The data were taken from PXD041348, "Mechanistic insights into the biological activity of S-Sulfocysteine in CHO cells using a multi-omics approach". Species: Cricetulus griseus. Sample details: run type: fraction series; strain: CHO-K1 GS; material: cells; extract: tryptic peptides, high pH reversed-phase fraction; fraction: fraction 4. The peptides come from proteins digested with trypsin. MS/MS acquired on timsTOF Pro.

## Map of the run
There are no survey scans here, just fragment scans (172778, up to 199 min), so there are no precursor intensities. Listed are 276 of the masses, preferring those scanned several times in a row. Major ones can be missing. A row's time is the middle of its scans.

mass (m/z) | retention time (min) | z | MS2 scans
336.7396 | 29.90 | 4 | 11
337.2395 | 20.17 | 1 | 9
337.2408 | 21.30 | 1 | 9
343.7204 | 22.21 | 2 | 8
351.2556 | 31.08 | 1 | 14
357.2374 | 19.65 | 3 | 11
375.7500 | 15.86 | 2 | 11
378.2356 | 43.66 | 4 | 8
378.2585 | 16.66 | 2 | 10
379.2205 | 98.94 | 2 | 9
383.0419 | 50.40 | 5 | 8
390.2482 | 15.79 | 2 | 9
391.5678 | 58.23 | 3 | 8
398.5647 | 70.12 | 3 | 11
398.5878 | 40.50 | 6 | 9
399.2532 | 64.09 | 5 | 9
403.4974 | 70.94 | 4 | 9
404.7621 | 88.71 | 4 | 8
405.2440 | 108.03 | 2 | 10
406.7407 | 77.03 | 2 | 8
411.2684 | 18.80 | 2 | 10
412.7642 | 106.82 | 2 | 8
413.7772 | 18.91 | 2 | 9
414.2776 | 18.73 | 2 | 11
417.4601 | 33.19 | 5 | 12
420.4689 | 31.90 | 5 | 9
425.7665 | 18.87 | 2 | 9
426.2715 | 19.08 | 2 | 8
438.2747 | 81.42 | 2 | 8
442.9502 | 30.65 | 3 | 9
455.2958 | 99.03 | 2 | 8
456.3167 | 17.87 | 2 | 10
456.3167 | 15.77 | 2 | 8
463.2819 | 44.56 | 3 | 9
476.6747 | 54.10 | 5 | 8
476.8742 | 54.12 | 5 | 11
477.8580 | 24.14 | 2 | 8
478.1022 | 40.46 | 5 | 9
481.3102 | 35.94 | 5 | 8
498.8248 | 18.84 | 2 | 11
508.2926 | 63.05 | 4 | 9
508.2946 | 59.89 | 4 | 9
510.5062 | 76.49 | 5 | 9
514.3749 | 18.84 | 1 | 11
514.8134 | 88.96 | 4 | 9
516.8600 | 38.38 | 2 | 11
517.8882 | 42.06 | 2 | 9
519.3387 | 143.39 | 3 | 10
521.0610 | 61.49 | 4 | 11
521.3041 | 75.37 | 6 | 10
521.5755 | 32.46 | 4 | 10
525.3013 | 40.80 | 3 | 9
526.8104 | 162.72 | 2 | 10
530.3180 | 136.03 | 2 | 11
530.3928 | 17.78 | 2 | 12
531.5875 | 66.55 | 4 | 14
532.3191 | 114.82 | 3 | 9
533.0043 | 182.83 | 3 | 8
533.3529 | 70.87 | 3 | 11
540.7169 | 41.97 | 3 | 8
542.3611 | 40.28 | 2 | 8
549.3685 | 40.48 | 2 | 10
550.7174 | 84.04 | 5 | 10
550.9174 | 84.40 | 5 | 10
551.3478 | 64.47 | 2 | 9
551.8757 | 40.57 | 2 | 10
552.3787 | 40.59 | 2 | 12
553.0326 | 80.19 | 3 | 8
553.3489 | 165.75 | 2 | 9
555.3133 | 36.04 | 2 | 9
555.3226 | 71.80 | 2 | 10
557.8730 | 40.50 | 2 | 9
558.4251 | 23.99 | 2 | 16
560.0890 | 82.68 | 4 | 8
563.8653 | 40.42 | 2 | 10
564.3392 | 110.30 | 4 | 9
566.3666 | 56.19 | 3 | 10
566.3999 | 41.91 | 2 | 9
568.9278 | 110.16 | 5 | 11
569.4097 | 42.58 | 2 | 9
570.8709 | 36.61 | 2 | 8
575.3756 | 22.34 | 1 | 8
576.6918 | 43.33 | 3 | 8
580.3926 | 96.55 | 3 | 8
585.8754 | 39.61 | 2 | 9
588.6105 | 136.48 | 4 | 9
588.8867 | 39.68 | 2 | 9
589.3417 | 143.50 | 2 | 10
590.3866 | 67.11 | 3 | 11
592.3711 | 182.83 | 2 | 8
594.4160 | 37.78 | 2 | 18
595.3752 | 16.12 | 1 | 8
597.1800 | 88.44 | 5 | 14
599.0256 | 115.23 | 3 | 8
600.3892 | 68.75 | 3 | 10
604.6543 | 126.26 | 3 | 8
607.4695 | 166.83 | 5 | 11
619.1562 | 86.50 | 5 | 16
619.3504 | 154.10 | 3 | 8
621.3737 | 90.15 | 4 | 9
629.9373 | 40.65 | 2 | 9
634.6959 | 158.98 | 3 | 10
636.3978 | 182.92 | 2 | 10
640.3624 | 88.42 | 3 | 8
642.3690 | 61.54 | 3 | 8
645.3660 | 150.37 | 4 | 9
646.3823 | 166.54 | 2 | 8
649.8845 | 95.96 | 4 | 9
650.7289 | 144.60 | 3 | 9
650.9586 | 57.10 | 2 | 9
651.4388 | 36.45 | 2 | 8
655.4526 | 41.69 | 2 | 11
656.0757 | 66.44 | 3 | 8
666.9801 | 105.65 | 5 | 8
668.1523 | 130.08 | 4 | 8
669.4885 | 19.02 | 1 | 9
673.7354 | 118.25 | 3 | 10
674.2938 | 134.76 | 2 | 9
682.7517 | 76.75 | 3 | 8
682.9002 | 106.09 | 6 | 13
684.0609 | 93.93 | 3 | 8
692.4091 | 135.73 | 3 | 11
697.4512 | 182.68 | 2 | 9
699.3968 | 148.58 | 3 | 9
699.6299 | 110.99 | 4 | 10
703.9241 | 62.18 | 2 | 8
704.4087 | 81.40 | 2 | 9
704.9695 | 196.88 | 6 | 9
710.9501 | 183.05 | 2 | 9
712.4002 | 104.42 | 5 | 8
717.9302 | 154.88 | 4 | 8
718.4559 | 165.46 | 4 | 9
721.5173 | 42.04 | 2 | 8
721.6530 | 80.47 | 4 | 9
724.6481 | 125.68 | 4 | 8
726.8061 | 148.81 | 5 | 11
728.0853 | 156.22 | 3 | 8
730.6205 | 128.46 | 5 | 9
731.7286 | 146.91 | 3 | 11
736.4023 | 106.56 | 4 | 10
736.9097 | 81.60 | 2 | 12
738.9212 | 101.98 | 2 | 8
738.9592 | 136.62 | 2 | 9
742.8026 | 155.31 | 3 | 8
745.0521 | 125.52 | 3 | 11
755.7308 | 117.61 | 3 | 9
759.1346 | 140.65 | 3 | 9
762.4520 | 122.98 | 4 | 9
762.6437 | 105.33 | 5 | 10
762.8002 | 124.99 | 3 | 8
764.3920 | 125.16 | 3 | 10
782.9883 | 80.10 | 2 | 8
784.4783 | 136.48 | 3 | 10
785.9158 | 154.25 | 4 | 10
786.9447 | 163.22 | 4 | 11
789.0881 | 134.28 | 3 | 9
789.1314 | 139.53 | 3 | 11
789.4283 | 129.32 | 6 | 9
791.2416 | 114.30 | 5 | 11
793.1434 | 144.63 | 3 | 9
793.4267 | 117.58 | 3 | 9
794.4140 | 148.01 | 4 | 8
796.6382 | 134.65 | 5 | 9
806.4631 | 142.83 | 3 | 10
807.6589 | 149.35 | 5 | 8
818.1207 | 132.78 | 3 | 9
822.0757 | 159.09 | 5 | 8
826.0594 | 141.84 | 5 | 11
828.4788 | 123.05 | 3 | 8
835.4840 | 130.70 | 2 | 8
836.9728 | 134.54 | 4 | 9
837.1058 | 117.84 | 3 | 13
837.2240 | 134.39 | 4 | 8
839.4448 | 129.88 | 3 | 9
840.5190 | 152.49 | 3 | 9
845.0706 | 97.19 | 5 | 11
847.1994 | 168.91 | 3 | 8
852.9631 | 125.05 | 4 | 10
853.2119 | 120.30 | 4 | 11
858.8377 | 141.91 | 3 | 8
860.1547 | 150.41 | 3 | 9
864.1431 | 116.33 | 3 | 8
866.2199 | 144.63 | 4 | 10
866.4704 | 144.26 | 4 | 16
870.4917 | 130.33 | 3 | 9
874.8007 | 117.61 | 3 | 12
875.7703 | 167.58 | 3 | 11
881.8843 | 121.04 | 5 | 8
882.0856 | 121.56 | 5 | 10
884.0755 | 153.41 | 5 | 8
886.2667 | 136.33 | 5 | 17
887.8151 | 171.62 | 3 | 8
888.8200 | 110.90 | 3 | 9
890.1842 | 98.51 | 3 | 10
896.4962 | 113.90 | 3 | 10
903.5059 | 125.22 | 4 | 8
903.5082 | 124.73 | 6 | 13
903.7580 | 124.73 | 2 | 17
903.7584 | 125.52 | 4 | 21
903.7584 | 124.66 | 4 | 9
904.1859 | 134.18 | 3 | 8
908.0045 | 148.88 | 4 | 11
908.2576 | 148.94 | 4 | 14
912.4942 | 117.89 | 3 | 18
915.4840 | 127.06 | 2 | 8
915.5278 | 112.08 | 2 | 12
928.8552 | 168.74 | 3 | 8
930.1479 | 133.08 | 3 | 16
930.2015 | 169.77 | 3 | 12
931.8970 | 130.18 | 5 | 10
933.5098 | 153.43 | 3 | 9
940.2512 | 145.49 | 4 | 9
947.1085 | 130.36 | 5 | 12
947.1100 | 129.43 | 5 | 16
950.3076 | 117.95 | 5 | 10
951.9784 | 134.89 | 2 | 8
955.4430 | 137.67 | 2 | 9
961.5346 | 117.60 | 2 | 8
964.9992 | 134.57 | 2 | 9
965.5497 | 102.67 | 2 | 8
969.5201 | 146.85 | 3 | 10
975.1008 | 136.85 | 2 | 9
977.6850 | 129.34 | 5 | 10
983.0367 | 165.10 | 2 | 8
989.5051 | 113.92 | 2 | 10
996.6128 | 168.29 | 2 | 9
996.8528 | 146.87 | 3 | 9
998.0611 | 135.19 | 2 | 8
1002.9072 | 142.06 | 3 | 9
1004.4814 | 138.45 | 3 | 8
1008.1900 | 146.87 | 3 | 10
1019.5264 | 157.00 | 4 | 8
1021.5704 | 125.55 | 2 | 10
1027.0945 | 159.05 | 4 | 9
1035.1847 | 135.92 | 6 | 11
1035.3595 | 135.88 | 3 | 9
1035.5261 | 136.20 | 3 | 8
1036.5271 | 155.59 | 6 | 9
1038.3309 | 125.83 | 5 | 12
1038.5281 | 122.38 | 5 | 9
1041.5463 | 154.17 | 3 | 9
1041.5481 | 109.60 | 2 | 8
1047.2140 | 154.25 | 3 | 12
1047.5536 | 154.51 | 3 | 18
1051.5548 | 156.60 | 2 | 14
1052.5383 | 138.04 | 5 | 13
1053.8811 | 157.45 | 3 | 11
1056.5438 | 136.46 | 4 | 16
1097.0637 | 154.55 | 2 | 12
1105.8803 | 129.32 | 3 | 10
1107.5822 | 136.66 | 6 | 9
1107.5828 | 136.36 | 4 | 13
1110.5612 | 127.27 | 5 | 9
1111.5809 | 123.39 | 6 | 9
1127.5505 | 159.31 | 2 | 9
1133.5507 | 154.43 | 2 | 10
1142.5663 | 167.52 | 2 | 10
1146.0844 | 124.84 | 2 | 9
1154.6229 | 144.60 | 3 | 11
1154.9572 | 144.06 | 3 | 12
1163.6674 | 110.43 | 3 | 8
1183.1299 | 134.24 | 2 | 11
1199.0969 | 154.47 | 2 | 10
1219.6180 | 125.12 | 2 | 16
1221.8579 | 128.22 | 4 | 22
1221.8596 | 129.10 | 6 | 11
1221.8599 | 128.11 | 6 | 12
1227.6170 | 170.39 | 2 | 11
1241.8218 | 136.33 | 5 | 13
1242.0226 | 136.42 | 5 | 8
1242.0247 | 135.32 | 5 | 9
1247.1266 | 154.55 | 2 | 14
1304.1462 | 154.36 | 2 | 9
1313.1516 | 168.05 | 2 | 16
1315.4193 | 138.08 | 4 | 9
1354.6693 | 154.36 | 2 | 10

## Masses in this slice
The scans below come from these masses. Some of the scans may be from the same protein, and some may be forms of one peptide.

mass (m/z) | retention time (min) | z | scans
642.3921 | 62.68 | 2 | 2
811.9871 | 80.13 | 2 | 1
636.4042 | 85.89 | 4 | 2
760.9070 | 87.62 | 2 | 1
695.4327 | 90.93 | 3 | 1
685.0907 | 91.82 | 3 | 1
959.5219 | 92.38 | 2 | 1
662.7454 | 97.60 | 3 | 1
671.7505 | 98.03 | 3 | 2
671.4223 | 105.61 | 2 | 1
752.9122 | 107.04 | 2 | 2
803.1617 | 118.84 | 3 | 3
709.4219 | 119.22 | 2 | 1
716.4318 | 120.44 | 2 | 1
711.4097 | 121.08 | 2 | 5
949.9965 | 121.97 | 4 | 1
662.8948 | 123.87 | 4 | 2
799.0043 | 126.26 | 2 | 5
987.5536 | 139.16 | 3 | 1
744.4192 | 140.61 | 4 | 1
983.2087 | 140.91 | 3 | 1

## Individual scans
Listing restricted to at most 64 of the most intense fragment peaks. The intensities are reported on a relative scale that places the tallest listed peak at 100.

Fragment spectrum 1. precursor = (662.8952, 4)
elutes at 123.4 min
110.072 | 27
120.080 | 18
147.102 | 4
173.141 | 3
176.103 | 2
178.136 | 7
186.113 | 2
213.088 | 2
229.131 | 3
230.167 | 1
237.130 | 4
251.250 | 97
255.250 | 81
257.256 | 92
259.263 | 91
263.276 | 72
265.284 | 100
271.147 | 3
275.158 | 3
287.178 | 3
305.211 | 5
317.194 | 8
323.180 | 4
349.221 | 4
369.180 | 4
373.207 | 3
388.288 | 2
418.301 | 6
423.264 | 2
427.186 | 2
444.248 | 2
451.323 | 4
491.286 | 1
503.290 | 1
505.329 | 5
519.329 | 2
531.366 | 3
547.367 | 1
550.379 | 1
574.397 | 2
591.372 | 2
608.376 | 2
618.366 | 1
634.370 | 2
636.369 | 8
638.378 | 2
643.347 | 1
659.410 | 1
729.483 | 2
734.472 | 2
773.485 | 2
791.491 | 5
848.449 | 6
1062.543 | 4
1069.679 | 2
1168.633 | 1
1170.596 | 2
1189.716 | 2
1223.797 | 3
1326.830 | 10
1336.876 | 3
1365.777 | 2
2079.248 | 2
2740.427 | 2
Candidates, best first:
1. (tmtpro)-ISMPDVDLHLK(tmtpro)GPSVK(tmtpro)	90%
Ion assignments: Imm-H = 110.072; b3 = 636.369; b1 = 418.301; b5 = 848.449; tag ion = 305.211; b2 = 505.329; y5 = 791.491; y1 = 451.323; b7 = 1062.543; y6 = 1223.797; y7 = 1336.876; y4 = 734.472; a3 = 608.376; y5-H2O = 773.485

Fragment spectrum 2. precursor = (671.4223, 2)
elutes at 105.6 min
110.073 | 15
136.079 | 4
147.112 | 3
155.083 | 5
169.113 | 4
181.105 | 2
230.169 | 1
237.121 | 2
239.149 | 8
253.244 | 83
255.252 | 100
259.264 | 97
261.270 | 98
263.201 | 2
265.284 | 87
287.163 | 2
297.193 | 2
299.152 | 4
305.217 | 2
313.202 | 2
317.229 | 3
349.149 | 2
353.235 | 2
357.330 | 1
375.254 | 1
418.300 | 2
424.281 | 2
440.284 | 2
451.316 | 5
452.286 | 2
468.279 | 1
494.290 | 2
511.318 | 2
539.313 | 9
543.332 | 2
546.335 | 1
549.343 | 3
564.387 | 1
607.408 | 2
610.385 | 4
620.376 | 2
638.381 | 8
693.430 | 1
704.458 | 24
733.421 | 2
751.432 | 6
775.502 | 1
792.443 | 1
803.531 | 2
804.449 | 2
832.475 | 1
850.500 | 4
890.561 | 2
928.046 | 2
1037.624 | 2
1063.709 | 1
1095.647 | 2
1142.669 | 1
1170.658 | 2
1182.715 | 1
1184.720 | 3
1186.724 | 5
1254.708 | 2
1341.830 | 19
Candidates, best first:
1. (tmtpro)-FSVPGVK(tmtpro)	90%
Ion assignments: y4 = 704.458; precursor = 1341.830; b2 = 539.313; b3 = 638.381; y1 = 451.316; a3 = 610.385; y6 = 890.561; b1 = 452.286; y3 = 607.408; a1 = 424.281; b3-H2O = 620.376; a2 = 511.318; y5 = 803.531; b5 = 792.443

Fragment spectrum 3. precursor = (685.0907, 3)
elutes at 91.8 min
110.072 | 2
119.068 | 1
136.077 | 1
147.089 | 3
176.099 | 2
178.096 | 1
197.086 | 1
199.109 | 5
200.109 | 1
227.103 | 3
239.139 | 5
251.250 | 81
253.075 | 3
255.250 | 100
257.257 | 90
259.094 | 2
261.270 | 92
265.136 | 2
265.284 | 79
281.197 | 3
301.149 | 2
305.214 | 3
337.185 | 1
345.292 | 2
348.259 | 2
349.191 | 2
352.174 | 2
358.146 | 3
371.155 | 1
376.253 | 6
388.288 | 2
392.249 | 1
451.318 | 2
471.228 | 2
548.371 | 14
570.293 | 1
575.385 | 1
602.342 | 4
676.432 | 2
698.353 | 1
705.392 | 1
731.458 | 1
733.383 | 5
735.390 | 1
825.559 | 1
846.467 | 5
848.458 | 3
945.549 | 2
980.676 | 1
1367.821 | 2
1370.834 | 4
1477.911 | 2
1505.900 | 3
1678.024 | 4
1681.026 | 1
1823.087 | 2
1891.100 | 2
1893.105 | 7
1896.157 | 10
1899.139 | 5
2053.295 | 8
Candidates, best first:
1. (tmtpro)-APEMIVQK(tmtpro)PK(tmtpro)	90%
Ion assignments: y2 = 548.371; b1 = 376.253; b5 = 846.467; b4 = 733.383; b3 = 602.342; y9 = 1678.024; b8 = 1505.900; tag ion = 305.214; y1 = 451.318; a1 = 348.259; b6 = 945.549; a8 = 1477.911; a4 = 705.392; y3 = 980.676

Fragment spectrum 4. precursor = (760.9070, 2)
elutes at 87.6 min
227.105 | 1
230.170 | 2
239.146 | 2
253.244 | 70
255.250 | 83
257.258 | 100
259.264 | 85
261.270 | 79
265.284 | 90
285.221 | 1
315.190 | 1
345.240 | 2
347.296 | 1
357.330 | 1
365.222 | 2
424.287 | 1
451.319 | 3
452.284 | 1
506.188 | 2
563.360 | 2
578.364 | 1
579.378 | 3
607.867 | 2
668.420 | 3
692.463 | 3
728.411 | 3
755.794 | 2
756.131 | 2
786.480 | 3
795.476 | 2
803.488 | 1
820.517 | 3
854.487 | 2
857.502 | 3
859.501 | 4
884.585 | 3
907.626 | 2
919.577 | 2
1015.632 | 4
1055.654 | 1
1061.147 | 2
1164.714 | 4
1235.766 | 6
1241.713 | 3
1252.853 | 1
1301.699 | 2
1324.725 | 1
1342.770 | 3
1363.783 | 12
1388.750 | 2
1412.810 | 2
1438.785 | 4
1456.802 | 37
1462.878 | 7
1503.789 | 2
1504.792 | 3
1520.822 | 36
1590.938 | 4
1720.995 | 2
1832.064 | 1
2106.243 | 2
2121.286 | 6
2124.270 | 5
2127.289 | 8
Candidates, best first:
1. (tmtpro)-FK(tmtpro)MPEM(ox)N	70%
Ion assignments: b3 = 1015.632; b5 = 1241.713; b2 = 884.585; b6 = 1388.750; y4 = 506.188; a1 = 424.287; b1 = 452.284

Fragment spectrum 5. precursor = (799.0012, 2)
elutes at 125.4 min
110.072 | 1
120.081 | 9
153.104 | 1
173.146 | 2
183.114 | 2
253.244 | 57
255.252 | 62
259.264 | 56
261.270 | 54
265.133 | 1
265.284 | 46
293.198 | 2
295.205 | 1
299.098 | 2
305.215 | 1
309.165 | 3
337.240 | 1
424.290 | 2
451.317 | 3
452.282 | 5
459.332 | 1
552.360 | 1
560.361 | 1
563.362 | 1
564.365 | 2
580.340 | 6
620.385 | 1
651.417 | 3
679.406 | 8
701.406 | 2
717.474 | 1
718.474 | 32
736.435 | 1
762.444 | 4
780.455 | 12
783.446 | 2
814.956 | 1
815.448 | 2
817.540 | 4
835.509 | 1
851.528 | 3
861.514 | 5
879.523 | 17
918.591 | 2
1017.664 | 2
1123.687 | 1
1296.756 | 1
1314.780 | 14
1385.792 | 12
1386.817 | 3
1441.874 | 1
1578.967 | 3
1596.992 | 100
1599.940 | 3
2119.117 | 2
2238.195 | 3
Candidates, best first:
1. (tmtpro)-FQVTVPGIK(tmtpro)	99%
Ion assignments: precursor = 1596.992; y4 = 718.474; b5 = 879.523; b4 = 780.455; Imm-F = 120.081; b3 = 679.406; b2 = 580.340; b1 = 452.282; b5-H2O = 861.514; b4-H2O = 762.444; y5 = 817.540; a5 = 851.528; y1 = 451.317; a3 = 651.417; y6 = 918.591; a1 = 424.290; y8-H2O^2 = 564.365; y7 = 1017.664; tag ion = 305.215

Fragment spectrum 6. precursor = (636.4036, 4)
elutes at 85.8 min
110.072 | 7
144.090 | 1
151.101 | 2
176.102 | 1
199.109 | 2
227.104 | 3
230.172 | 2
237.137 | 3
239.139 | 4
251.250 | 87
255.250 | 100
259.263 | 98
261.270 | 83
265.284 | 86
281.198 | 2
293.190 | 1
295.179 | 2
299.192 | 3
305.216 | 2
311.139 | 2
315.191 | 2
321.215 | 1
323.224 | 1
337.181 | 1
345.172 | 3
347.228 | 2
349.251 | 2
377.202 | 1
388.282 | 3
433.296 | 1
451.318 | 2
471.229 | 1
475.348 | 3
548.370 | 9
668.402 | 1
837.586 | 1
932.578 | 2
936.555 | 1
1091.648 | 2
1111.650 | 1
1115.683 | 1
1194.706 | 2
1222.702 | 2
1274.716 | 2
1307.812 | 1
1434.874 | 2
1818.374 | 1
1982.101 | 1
Relative to scan 3, this peptide measures about 489.34 Da heavier. Recurring here: that scan's y1 and y2. Moved by the same mass: scan 3's b4 to 1222.702 (b6 here), b6 to 1434.874 (b8 here).
Candidates, best first:
1. (tmtpro)-GK(tmtpro)APEMIVQK(tmtpro)PK(tmtpro)	90%
Ion assignments: y2 = 548.370; b6 = 1222.702; tag ion = 305.216; a6 = 1194.706; b8 = 1434.874; y1 = 451.318; b7^2 = 668.402; b3^2 = 433.296; a3 = 837.586

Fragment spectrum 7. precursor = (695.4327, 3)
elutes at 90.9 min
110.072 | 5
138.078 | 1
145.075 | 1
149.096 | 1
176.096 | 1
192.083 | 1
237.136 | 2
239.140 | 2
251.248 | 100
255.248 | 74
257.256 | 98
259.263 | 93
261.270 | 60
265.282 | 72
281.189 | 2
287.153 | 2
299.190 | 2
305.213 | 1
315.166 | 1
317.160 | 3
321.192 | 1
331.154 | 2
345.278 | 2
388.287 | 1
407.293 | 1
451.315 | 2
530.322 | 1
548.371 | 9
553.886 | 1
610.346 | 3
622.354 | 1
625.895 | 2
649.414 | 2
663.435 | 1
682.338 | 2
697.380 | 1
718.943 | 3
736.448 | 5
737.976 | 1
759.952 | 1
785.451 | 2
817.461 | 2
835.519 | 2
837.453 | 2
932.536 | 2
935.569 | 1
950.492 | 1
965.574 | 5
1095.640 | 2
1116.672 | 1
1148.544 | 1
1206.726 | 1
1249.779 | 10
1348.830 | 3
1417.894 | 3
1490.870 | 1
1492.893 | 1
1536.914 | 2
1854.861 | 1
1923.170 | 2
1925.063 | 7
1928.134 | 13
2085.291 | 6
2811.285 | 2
Candidates, best first:
1. (tmtpro)-IK(tmtpro)GNLDVSTPK(tmtpro)	90%
Ion assignments: b6 = 1249.779; y2 = 548.371; y4 = 736.448; b7 = 1348.830; b9 = 1536.914; y1 = 451.315; y3 = 649.414; y5 = 835.519; y6-H2O = 932.536; tag ion = 305.213; b9-H2O^2 = 759.952

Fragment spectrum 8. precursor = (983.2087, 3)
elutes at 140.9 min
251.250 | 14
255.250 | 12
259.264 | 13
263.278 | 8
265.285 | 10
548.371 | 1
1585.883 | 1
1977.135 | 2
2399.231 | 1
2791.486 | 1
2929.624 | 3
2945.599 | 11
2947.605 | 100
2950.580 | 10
Candidates, best first:
1. (tmtpro)-FSMPSLK(tmtpro)GEGPDLDVSMPK(tmtpro)	60%
Ion assignments: precursor = 2947.605; b9 = 1585.883; y2 = 548.371

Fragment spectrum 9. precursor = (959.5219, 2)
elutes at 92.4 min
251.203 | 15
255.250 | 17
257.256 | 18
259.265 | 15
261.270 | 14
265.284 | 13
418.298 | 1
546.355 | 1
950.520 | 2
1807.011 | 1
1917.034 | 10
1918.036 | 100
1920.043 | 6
Candidates, best first:
1. (tmtpro)-LQGSIGMGTC(cam)ASK(tmtpro)	60%
Ion assignments: precursor = 1918.036; precursor-H2O^2 = 950.520; b2 = 546.355; b1 = 418.298

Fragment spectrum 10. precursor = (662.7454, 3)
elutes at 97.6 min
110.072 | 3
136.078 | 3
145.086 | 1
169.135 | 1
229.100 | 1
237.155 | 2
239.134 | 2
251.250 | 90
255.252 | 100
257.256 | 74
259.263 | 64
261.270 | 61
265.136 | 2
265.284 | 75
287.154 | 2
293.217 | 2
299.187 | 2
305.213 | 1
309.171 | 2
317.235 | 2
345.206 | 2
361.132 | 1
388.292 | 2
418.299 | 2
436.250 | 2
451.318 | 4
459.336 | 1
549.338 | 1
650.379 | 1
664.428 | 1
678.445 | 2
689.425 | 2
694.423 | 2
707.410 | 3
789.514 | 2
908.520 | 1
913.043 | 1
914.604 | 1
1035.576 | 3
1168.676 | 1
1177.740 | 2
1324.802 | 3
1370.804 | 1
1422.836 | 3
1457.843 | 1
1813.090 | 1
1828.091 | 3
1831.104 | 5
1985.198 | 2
Candidates, best first:
1. (tmtpro)-LK(tmtpro)TPEMNIK(tmtpro)	90%
Ion assignments: y1 = 451.318; y6 = 1035.576; b7 = 1422.836; b5 = 1177.740; b1 = 418.299; y3 = 678.445; tag ion = 305.213

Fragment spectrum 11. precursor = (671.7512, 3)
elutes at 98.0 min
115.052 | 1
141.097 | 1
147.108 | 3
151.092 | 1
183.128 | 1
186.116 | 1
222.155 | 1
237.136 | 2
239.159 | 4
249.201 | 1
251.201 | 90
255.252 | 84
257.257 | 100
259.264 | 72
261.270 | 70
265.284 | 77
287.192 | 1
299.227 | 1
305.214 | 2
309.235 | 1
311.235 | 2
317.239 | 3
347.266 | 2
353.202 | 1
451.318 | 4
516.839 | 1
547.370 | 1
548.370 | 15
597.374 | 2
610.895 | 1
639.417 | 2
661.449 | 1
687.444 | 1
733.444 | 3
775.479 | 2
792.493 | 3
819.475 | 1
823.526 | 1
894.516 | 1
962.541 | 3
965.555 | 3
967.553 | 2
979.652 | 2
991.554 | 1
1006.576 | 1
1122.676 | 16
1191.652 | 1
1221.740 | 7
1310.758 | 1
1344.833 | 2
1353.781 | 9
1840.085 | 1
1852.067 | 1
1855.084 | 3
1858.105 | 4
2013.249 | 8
Candidates, best first:
1. (tmtpro)-GK(tmtpro)GGVDVMLPK(tmtpro)	90%
Ion assignments: b6 = 1122.676; y2 = 548.370; b7 = 1221.740; y1 = 451.318; y4 = 792.493; b9^2 = 733.444; y4-NH3 = 775.479; tag ion = 305.214; y6 = 1006.576; y3 = 661.449

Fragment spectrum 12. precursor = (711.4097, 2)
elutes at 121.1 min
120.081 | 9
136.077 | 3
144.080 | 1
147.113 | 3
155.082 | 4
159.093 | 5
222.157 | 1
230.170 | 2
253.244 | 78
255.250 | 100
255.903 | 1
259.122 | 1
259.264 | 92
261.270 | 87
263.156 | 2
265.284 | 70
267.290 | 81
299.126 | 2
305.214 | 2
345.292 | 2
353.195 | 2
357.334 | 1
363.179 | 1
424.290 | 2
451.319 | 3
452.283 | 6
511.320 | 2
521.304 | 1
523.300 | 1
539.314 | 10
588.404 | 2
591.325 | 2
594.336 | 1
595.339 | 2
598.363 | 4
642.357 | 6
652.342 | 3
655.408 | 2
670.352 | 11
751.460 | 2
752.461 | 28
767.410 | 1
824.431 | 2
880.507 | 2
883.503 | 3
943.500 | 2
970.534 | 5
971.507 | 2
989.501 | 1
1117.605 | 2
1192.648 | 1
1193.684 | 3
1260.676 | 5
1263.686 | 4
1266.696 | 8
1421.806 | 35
Candidates, best first:
1. (tmtpro)-FSMPGFK(tmtpro)	90%
Ion assignments: precursor = 1421.806; y4 = 752.461; b3 = 670.352; b2 = 539.314; Imm-F = 120.081; b1 = 452.283; a3 = 642.357; y6 = 970.534; y1 = 451.319; y5 = 883.503; b3-H2O = 652.342; a1 = 424.290; y3 = 655.408; tag ion = 305.214; b5 = 824.431; a2 = 511.320; b2-H2O = 521.304; b4 = 767.410

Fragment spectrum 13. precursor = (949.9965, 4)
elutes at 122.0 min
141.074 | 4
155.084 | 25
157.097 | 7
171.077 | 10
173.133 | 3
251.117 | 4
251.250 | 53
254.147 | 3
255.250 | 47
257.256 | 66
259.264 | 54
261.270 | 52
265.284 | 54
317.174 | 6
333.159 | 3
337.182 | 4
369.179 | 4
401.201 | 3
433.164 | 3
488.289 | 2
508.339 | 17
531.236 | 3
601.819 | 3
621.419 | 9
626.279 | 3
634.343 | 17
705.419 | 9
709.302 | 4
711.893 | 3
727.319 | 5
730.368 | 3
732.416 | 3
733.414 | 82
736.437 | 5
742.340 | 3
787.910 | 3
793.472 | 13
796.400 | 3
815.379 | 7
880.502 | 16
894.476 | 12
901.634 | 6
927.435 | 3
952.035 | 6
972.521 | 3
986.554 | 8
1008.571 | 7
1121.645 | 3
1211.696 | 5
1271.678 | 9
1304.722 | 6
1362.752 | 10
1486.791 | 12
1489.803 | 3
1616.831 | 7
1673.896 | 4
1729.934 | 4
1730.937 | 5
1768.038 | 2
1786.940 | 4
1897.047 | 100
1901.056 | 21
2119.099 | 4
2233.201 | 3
Candidates, best first:
1. (tmtpro)-GGSQVPGVDTSSTSLGTGSVEVQGPSLQSGDIGK(tmtpro)	90%
Ion assignments: b5 = 733.414; y2 = 508.339; b4 = 634.343; y6 = 880.502; y5 = 793.472; y11 = 1362.752; a5 = 705.419; y3 = 621.419; b8 = 986.554; y7 = 1008.571; y8 = 1121.645; y20 = 2233.201; int(VPG) = 254.147; y17-H2O^2 = 972.521

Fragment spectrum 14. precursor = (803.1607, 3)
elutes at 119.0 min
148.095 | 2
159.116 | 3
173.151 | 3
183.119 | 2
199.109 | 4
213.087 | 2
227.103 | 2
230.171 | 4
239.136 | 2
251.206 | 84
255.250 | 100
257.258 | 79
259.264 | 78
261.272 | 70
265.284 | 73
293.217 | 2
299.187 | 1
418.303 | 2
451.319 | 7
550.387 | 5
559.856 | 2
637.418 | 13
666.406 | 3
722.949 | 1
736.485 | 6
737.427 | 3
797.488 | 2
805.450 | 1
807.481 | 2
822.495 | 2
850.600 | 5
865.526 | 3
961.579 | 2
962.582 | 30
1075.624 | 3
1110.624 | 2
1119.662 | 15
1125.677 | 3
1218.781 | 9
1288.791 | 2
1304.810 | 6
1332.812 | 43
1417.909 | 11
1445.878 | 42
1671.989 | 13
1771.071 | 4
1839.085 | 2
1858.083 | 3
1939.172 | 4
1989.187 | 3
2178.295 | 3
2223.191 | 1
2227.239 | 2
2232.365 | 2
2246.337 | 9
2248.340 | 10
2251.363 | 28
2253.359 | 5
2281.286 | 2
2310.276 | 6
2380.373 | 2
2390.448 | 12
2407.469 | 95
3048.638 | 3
Candidates, best first:
1. (tmtpro)-LK(tmtpro)GPDVNLPEVSVK(tmtpro)	99%
Ion assignments: precursor = 2407.469; b7 = 1332.812; b8 = 1445.878; y6 = 962.582; y3 = 637.418; b10 = 1671.989; b6 = 1218.781; y1 = 451.319; y4 = 736.485; a7 = 1304.810; y2 = 550.387; b2 = 850.600; b11 = 1771.071; b13-H2O = 1939.172; y5 = 865.526; b12 = 1858.083; precursor-NH3^3 = 797.488; b1 = 418.303; y9 = 1288.791

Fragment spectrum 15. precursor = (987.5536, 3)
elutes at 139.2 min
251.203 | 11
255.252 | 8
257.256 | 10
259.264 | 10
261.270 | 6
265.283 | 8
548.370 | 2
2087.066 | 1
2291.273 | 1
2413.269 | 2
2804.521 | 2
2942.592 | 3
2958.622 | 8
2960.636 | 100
Candidates, best first:
1. (tmtpro)-FSMPGFK(tmtpro)GEGPEVDVNLPK(tmtpro)	60%
Ion assignments: precursor = 2960.636; b17 = 2413.269; y2 = 548.370; b14 = 2087.066; y16 = 2291.273

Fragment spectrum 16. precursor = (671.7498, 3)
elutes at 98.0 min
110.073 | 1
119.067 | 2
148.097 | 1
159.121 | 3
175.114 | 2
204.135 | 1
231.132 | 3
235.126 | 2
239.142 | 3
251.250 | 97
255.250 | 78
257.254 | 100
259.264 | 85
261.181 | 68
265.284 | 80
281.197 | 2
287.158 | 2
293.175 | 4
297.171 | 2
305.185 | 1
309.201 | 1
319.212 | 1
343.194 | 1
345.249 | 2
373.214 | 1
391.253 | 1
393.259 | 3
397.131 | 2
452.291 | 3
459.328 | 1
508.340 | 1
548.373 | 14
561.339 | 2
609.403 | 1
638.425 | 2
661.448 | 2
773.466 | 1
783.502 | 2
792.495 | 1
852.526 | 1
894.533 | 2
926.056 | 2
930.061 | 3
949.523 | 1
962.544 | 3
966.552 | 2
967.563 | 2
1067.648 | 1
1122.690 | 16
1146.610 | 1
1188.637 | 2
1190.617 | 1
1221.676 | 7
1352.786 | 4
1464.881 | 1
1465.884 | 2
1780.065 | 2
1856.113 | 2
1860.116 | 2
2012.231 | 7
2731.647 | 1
The same precursor as scan 11 and at about the same time. Recurring here: scan 11's b6, y2, y3 and y4.
Candidates, best first:
1. (tmtpro)-GK(tmtpro)GGVDVMLPK(tmtpro)	90%
Ion assignments: b6 = 1122.690; y2 = 548.373; b8 = 1352.786; y3 = 661.448; b9 = 1465.884; y4 = 792.495; b10-NH3^2 = 773.466

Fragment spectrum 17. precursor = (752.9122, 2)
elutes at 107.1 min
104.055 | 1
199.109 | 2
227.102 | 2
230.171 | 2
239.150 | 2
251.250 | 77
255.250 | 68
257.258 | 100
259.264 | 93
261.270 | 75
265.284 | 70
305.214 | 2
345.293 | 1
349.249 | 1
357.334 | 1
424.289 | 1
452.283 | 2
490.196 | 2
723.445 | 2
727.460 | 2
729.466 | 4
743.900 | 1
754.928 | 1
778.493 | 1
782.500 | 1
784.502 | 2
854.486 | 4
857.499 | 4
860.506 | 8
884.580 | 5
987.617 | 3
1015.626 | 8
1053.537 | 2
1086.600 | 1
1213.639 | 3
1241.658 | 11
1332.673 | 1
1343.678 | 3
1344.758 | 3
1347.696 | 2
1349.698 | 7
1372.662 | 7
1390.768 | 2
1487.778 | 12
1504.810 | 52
Candidates, best first: no confident match

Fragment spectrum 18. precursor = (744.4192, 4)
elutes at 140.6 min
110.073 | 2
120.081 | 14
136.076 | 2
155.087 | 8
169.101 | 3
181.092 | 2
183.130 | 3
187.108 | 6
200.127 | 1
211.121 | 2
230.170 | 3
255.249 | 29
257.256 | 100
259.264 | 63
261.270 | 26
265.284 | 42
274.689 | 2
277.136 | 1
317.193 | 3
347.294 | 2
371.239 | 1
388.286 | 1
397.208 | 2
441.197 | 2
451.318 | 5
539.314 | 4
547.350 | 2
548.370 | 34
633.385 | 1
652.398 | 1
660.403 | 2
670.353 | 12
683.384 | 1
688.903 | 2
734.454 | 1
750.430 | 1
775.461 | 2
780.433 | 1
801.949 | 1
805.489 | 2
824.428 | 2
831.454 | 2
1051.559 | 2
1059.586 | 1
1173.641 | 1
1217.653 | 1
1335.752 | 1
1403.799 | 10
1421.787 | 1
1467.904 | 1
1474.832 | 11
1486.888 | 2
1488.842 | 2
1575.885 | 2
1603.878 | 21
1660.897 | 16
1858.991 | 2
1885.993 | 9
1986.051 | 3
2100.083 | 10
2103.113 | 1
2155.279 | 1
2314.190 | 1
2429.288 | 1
Relative to scan 12, this peptide measures about 1552.84 Da heavier. Recurring here: scan 12's b2, b3, b5 and y1.
Candidates, best first:
1. (tmtpro)-FSMPGFK(tmtpro)AEGPEVDVNLPK(tmtpro)	99%
Ion assignments: y2 = 548.370; b9 = 1603.878; b10 = 1660.897; Imm-F = 120.081; b3 = 670.353; b8 = 1474.832; b7 = 1403.799; y1 = 451.318; b2 = 539.314; b13 = 1986.051; b5 = 824.428; a9 = 1575.885; int(PGFK(tmtpro)A) = 805.489; y2^2 = 274.689; int(PEVD) = 441.197; b16 = 2314.190; int(PGFK(tmtpro)) = 734.454; int(K(tmtpro)AE) = 633.385

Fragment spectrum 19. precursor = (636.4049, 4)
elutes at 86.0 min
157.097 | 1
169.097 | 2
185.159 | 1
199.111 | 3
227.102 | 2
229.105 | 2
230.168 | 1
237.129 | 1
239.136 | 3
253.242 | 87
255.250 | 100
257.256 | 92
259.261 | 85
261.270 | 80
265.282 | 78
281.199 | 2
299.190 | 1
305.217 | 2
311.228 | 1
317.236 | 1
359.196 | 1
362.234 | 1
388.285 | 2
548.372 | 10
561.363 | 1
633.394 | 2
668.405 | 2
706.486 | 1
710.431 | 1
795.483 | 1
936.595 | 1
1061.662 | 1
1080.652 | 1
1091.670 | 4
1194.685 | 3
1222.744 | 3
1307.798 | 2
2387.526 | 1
Candidates, best first:
1. (tmtpro)-GK(tmtpro)APEMIVQK(tmtpro)PK(tmtpro)	90%
Ion assignments: y2 = 548.372; b5 = 1091.670; tag ion = 305.217; b7^2 = 668.405; b1 = 362.234

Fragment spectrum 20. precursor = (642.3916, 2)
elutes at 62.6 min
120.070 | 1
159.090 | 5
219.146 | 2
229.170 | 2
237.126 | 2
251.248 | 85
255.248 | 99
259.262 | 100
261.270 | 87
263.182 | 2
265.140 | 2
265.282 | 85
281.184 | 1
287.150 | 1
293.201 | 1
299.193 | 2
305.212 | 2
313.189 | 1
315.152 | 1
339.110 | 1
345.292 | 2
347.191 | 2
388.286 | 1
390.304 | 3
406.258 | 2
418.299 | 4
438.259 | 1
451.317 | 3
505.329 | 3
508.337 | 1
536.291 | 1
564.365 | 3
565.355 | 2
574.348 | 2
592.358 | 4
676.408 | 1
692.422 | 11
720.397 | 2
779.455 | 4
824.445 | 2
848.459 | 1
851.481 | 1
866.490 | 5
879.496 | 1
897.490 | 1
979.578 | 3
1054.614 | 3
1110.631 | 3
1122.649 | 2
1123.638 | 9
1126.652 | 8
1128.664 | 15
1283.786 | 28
Candidates, best first:
1. (tmtpro)-LSSPSGK(tmtpro)	75%
Ion assignments: y4 = 692.422; y6 = 866.490; b3 = 592.358; y5 = 779.455; b1 = 418.299; b2 = 505.329; a3 = 564.365; y1 = 451.317; a1 = 390.304; tag ion = 305.212; b3-H2O = 574.348; y2 = 508.337

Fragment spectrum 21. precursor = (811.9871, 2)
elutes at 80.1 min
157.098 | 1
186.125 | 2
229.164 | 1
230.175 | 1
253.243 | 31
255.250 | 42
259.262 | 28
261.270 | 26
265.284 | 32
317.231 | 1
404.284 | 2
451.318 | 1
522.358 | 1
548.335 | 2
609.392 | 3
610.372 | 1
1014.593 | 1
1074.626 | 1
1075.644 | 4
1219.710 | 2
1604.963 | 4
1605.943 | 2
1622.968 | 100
Candidates, best first:
1. (tmtpro)-VGSPGVNVSAK(tmtpro)	90%
Ion assignments: precursor = 1622.968; y8 = 1075.644; y3 = 609.392; b1 = 404.284; b3 = 548.335; y10 = 1219.710; b8 = 1014.593; y1 = 451.318; y2 = 522.358

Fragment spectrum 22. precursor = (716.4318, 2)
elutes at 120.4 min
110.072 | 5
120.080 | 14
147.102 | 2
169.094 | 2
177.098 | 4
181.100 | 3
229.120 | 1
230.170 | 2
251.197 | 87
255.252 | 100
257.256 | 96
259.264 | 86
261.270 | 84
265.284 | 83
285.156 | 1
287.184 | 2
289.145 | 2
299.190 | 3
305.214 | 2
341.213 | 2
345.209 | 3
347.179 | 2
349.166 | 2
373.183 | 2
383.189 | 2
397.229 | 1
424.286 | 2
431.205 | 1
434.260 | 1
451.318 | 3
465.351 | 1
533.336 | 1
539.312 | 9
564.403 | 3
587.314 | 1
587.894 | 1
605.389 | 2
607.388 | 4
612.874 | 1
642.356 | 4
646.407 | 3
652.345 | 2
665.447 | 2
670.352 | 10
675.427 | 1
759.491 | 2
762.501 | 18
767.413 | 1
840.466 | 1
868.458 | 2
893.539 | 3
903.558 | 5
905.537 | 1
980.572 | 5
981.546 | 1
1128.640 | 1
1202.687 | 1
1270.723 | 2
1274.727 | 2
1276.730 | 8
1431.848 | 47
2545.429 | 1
Candidates, best first:
1. (tmtpro)-FSMPTLK(tmtpro)	90%
Ion assignments: precursor = 1431.848; y4 = 762.501; Imm-F = 120.080; b3 = 670.352; b2 = 539.312; y6 = 980.572; a3 = 642.356; y2 = 564.403; y5 = 893.539; y1 = 451.318; b5 = 868.458; y3 = 665.447; tag ion = 305.214; b3-H2O = 652.345; a1 = 424.286; b4 = 767.413; b6 = 981.546

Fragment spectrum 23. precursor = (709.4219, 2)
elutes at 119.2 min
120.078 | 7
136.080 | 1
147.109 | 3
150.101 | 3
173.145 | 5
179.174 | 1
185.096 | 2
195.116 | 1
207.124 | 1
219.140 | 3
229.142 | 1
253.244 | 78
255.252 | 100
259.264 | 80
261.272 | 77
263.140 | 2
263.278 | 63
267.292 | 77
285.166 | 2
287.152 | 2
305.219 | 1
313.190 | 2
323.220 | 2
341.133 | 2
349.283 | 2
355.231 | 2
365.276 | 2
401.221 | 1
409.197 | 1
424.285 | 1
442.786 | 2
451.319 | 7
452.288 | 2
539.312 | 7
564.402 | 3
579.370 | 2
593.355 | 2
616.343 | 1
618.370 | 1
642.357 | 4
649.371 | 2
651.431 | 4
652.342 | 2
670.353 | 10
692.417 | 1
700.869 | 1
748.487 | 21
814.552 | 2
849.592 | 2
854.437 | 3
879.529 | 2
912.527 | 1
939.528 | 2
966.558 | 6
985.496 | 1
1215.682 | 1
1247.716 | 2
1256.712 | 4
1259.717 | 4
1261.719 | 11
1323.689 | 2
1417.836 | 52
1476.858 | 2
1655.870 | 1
Candidates, best first:
1. (tmtpro)-FSMPSLK(tmtpro)	90%
Ion assignments: precursor = 1417.836; y4 = 748.487; b3 = 670.353; b2 = 539.312; y1 = 451.319; Imm-F = 120.078; y6 = 966.558; a3 = 642.357; y3 = 651.431; b5 = 854.437; y2 = 564.402; b3-H2O = 652.342; y5 = 879.529; a1 = 424.285

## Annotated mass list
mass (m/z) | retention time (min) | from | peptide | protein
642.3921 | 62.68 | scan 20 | (tmtpro)-LSSPSGK(tmtpro) (uncertain) | Ahnak, if the peptide is right
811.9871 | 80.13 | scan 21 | (tmtpro)-VGSPGVNVSAK(tmtpro) | Ahnak
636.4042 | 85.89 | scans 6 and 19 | (tmtpro)-GK(tmtpro)APEMIVQK(tmtpro)PK(tmtpro) | Ahnak
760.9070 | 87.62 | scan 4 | (tmtpro)-FK(tmtpro)MPEM(ox)N (uncertain) | Ahnak, if the peptide is right
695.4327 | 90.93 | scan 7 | (tmtpro)-IK(tmtpro)GNLDVSTPK(tmtpro) | Ahnak
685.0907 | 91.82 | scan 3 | (tmtpro)-APEMIVQK(tmtpro)PK(tmtpro) | Ahnak
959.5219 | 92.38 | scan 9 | (tmtpro)-LQGSIGMGTC(cam)ASK(tmtpro) (uncertain) | Ahnak, if the peptide is right
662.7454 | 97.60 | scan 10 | (tmtpro)-LK(tmtpro)TPEMNIK(tmtpro) | Ahnak
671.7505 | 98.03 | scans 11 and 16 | (tmtpro)-GK(tmtpro)GGVDVMLPK(tmtpro) | Ahnak
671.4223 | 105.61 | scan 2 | (tmtpro)-FSVPGVK(tmtpro) | Ahnak
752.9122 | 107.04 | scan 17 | unknown | -
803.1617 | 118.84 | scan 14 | (tmtpro)-LK(tmtpro)GPDVNLPEVSVK(tmtpro) | Ahnak
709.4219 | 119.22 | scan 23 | (tmtpro)-FSMPSLK(tmtpro) | Ahnak
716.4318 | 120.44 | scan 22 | (tmtpro)-FSMPTLK(tmtpro) | Ahnak
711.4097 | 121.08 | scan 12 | (tmtpro)-FSMPGFK(tmtpro) | Ahnak
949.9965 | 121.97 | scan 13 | (tmtpro)-GGSQVPGVDTSSTSLGTGSVEVQGPSLQSGDIGK(tmtpro) | Ahnak
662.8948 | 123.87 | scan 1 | (tmtpro)-ISMPDVDLHLK(tmtpro)GPSVK(tmtpro) | Ahnak
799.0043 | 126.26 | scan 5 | (tmtpro)-FQVTVPGIK(tmtpro) | Ahnak
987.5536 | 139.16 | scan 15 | (tmtpro)-FSMPGFK(tmtpro)GEGPEVDVNLPK(tmtpro) (uncertain) | Ahnak, if the peptide is right
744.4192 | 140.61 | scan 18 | (tmtpro)-FSMPGFK(tmtpro)AEGPEVDVNLPK(tmtpro) | Ahnak
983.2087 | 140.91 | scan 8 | (tmtpro)-FSMPSLK(tmtpro)GEGPDLDVSMPK(tmtpro) (uncertain) | Ahnak, if the peptide is right

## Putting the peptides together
- Scans 1, 2, 3, 5, 6, 7, 10, 11, 12, 13, 14, 16, 18, 19, 21, 22 and 23: 15 peptides of Neuroblast differentiation-associated protein AHNAK isoform X20 (Ahnak, A0A9J7GVT0). These scans cover residues 246-265, 273-306, 490-501, 585-595, 638-644, 682-695, 757-775, 818-833, 934-942, 1006-1012, 1081-1091 and 1134-1140 of its 5551 residues. Scans 4, 8, 9, 15 and 20 may belong here too.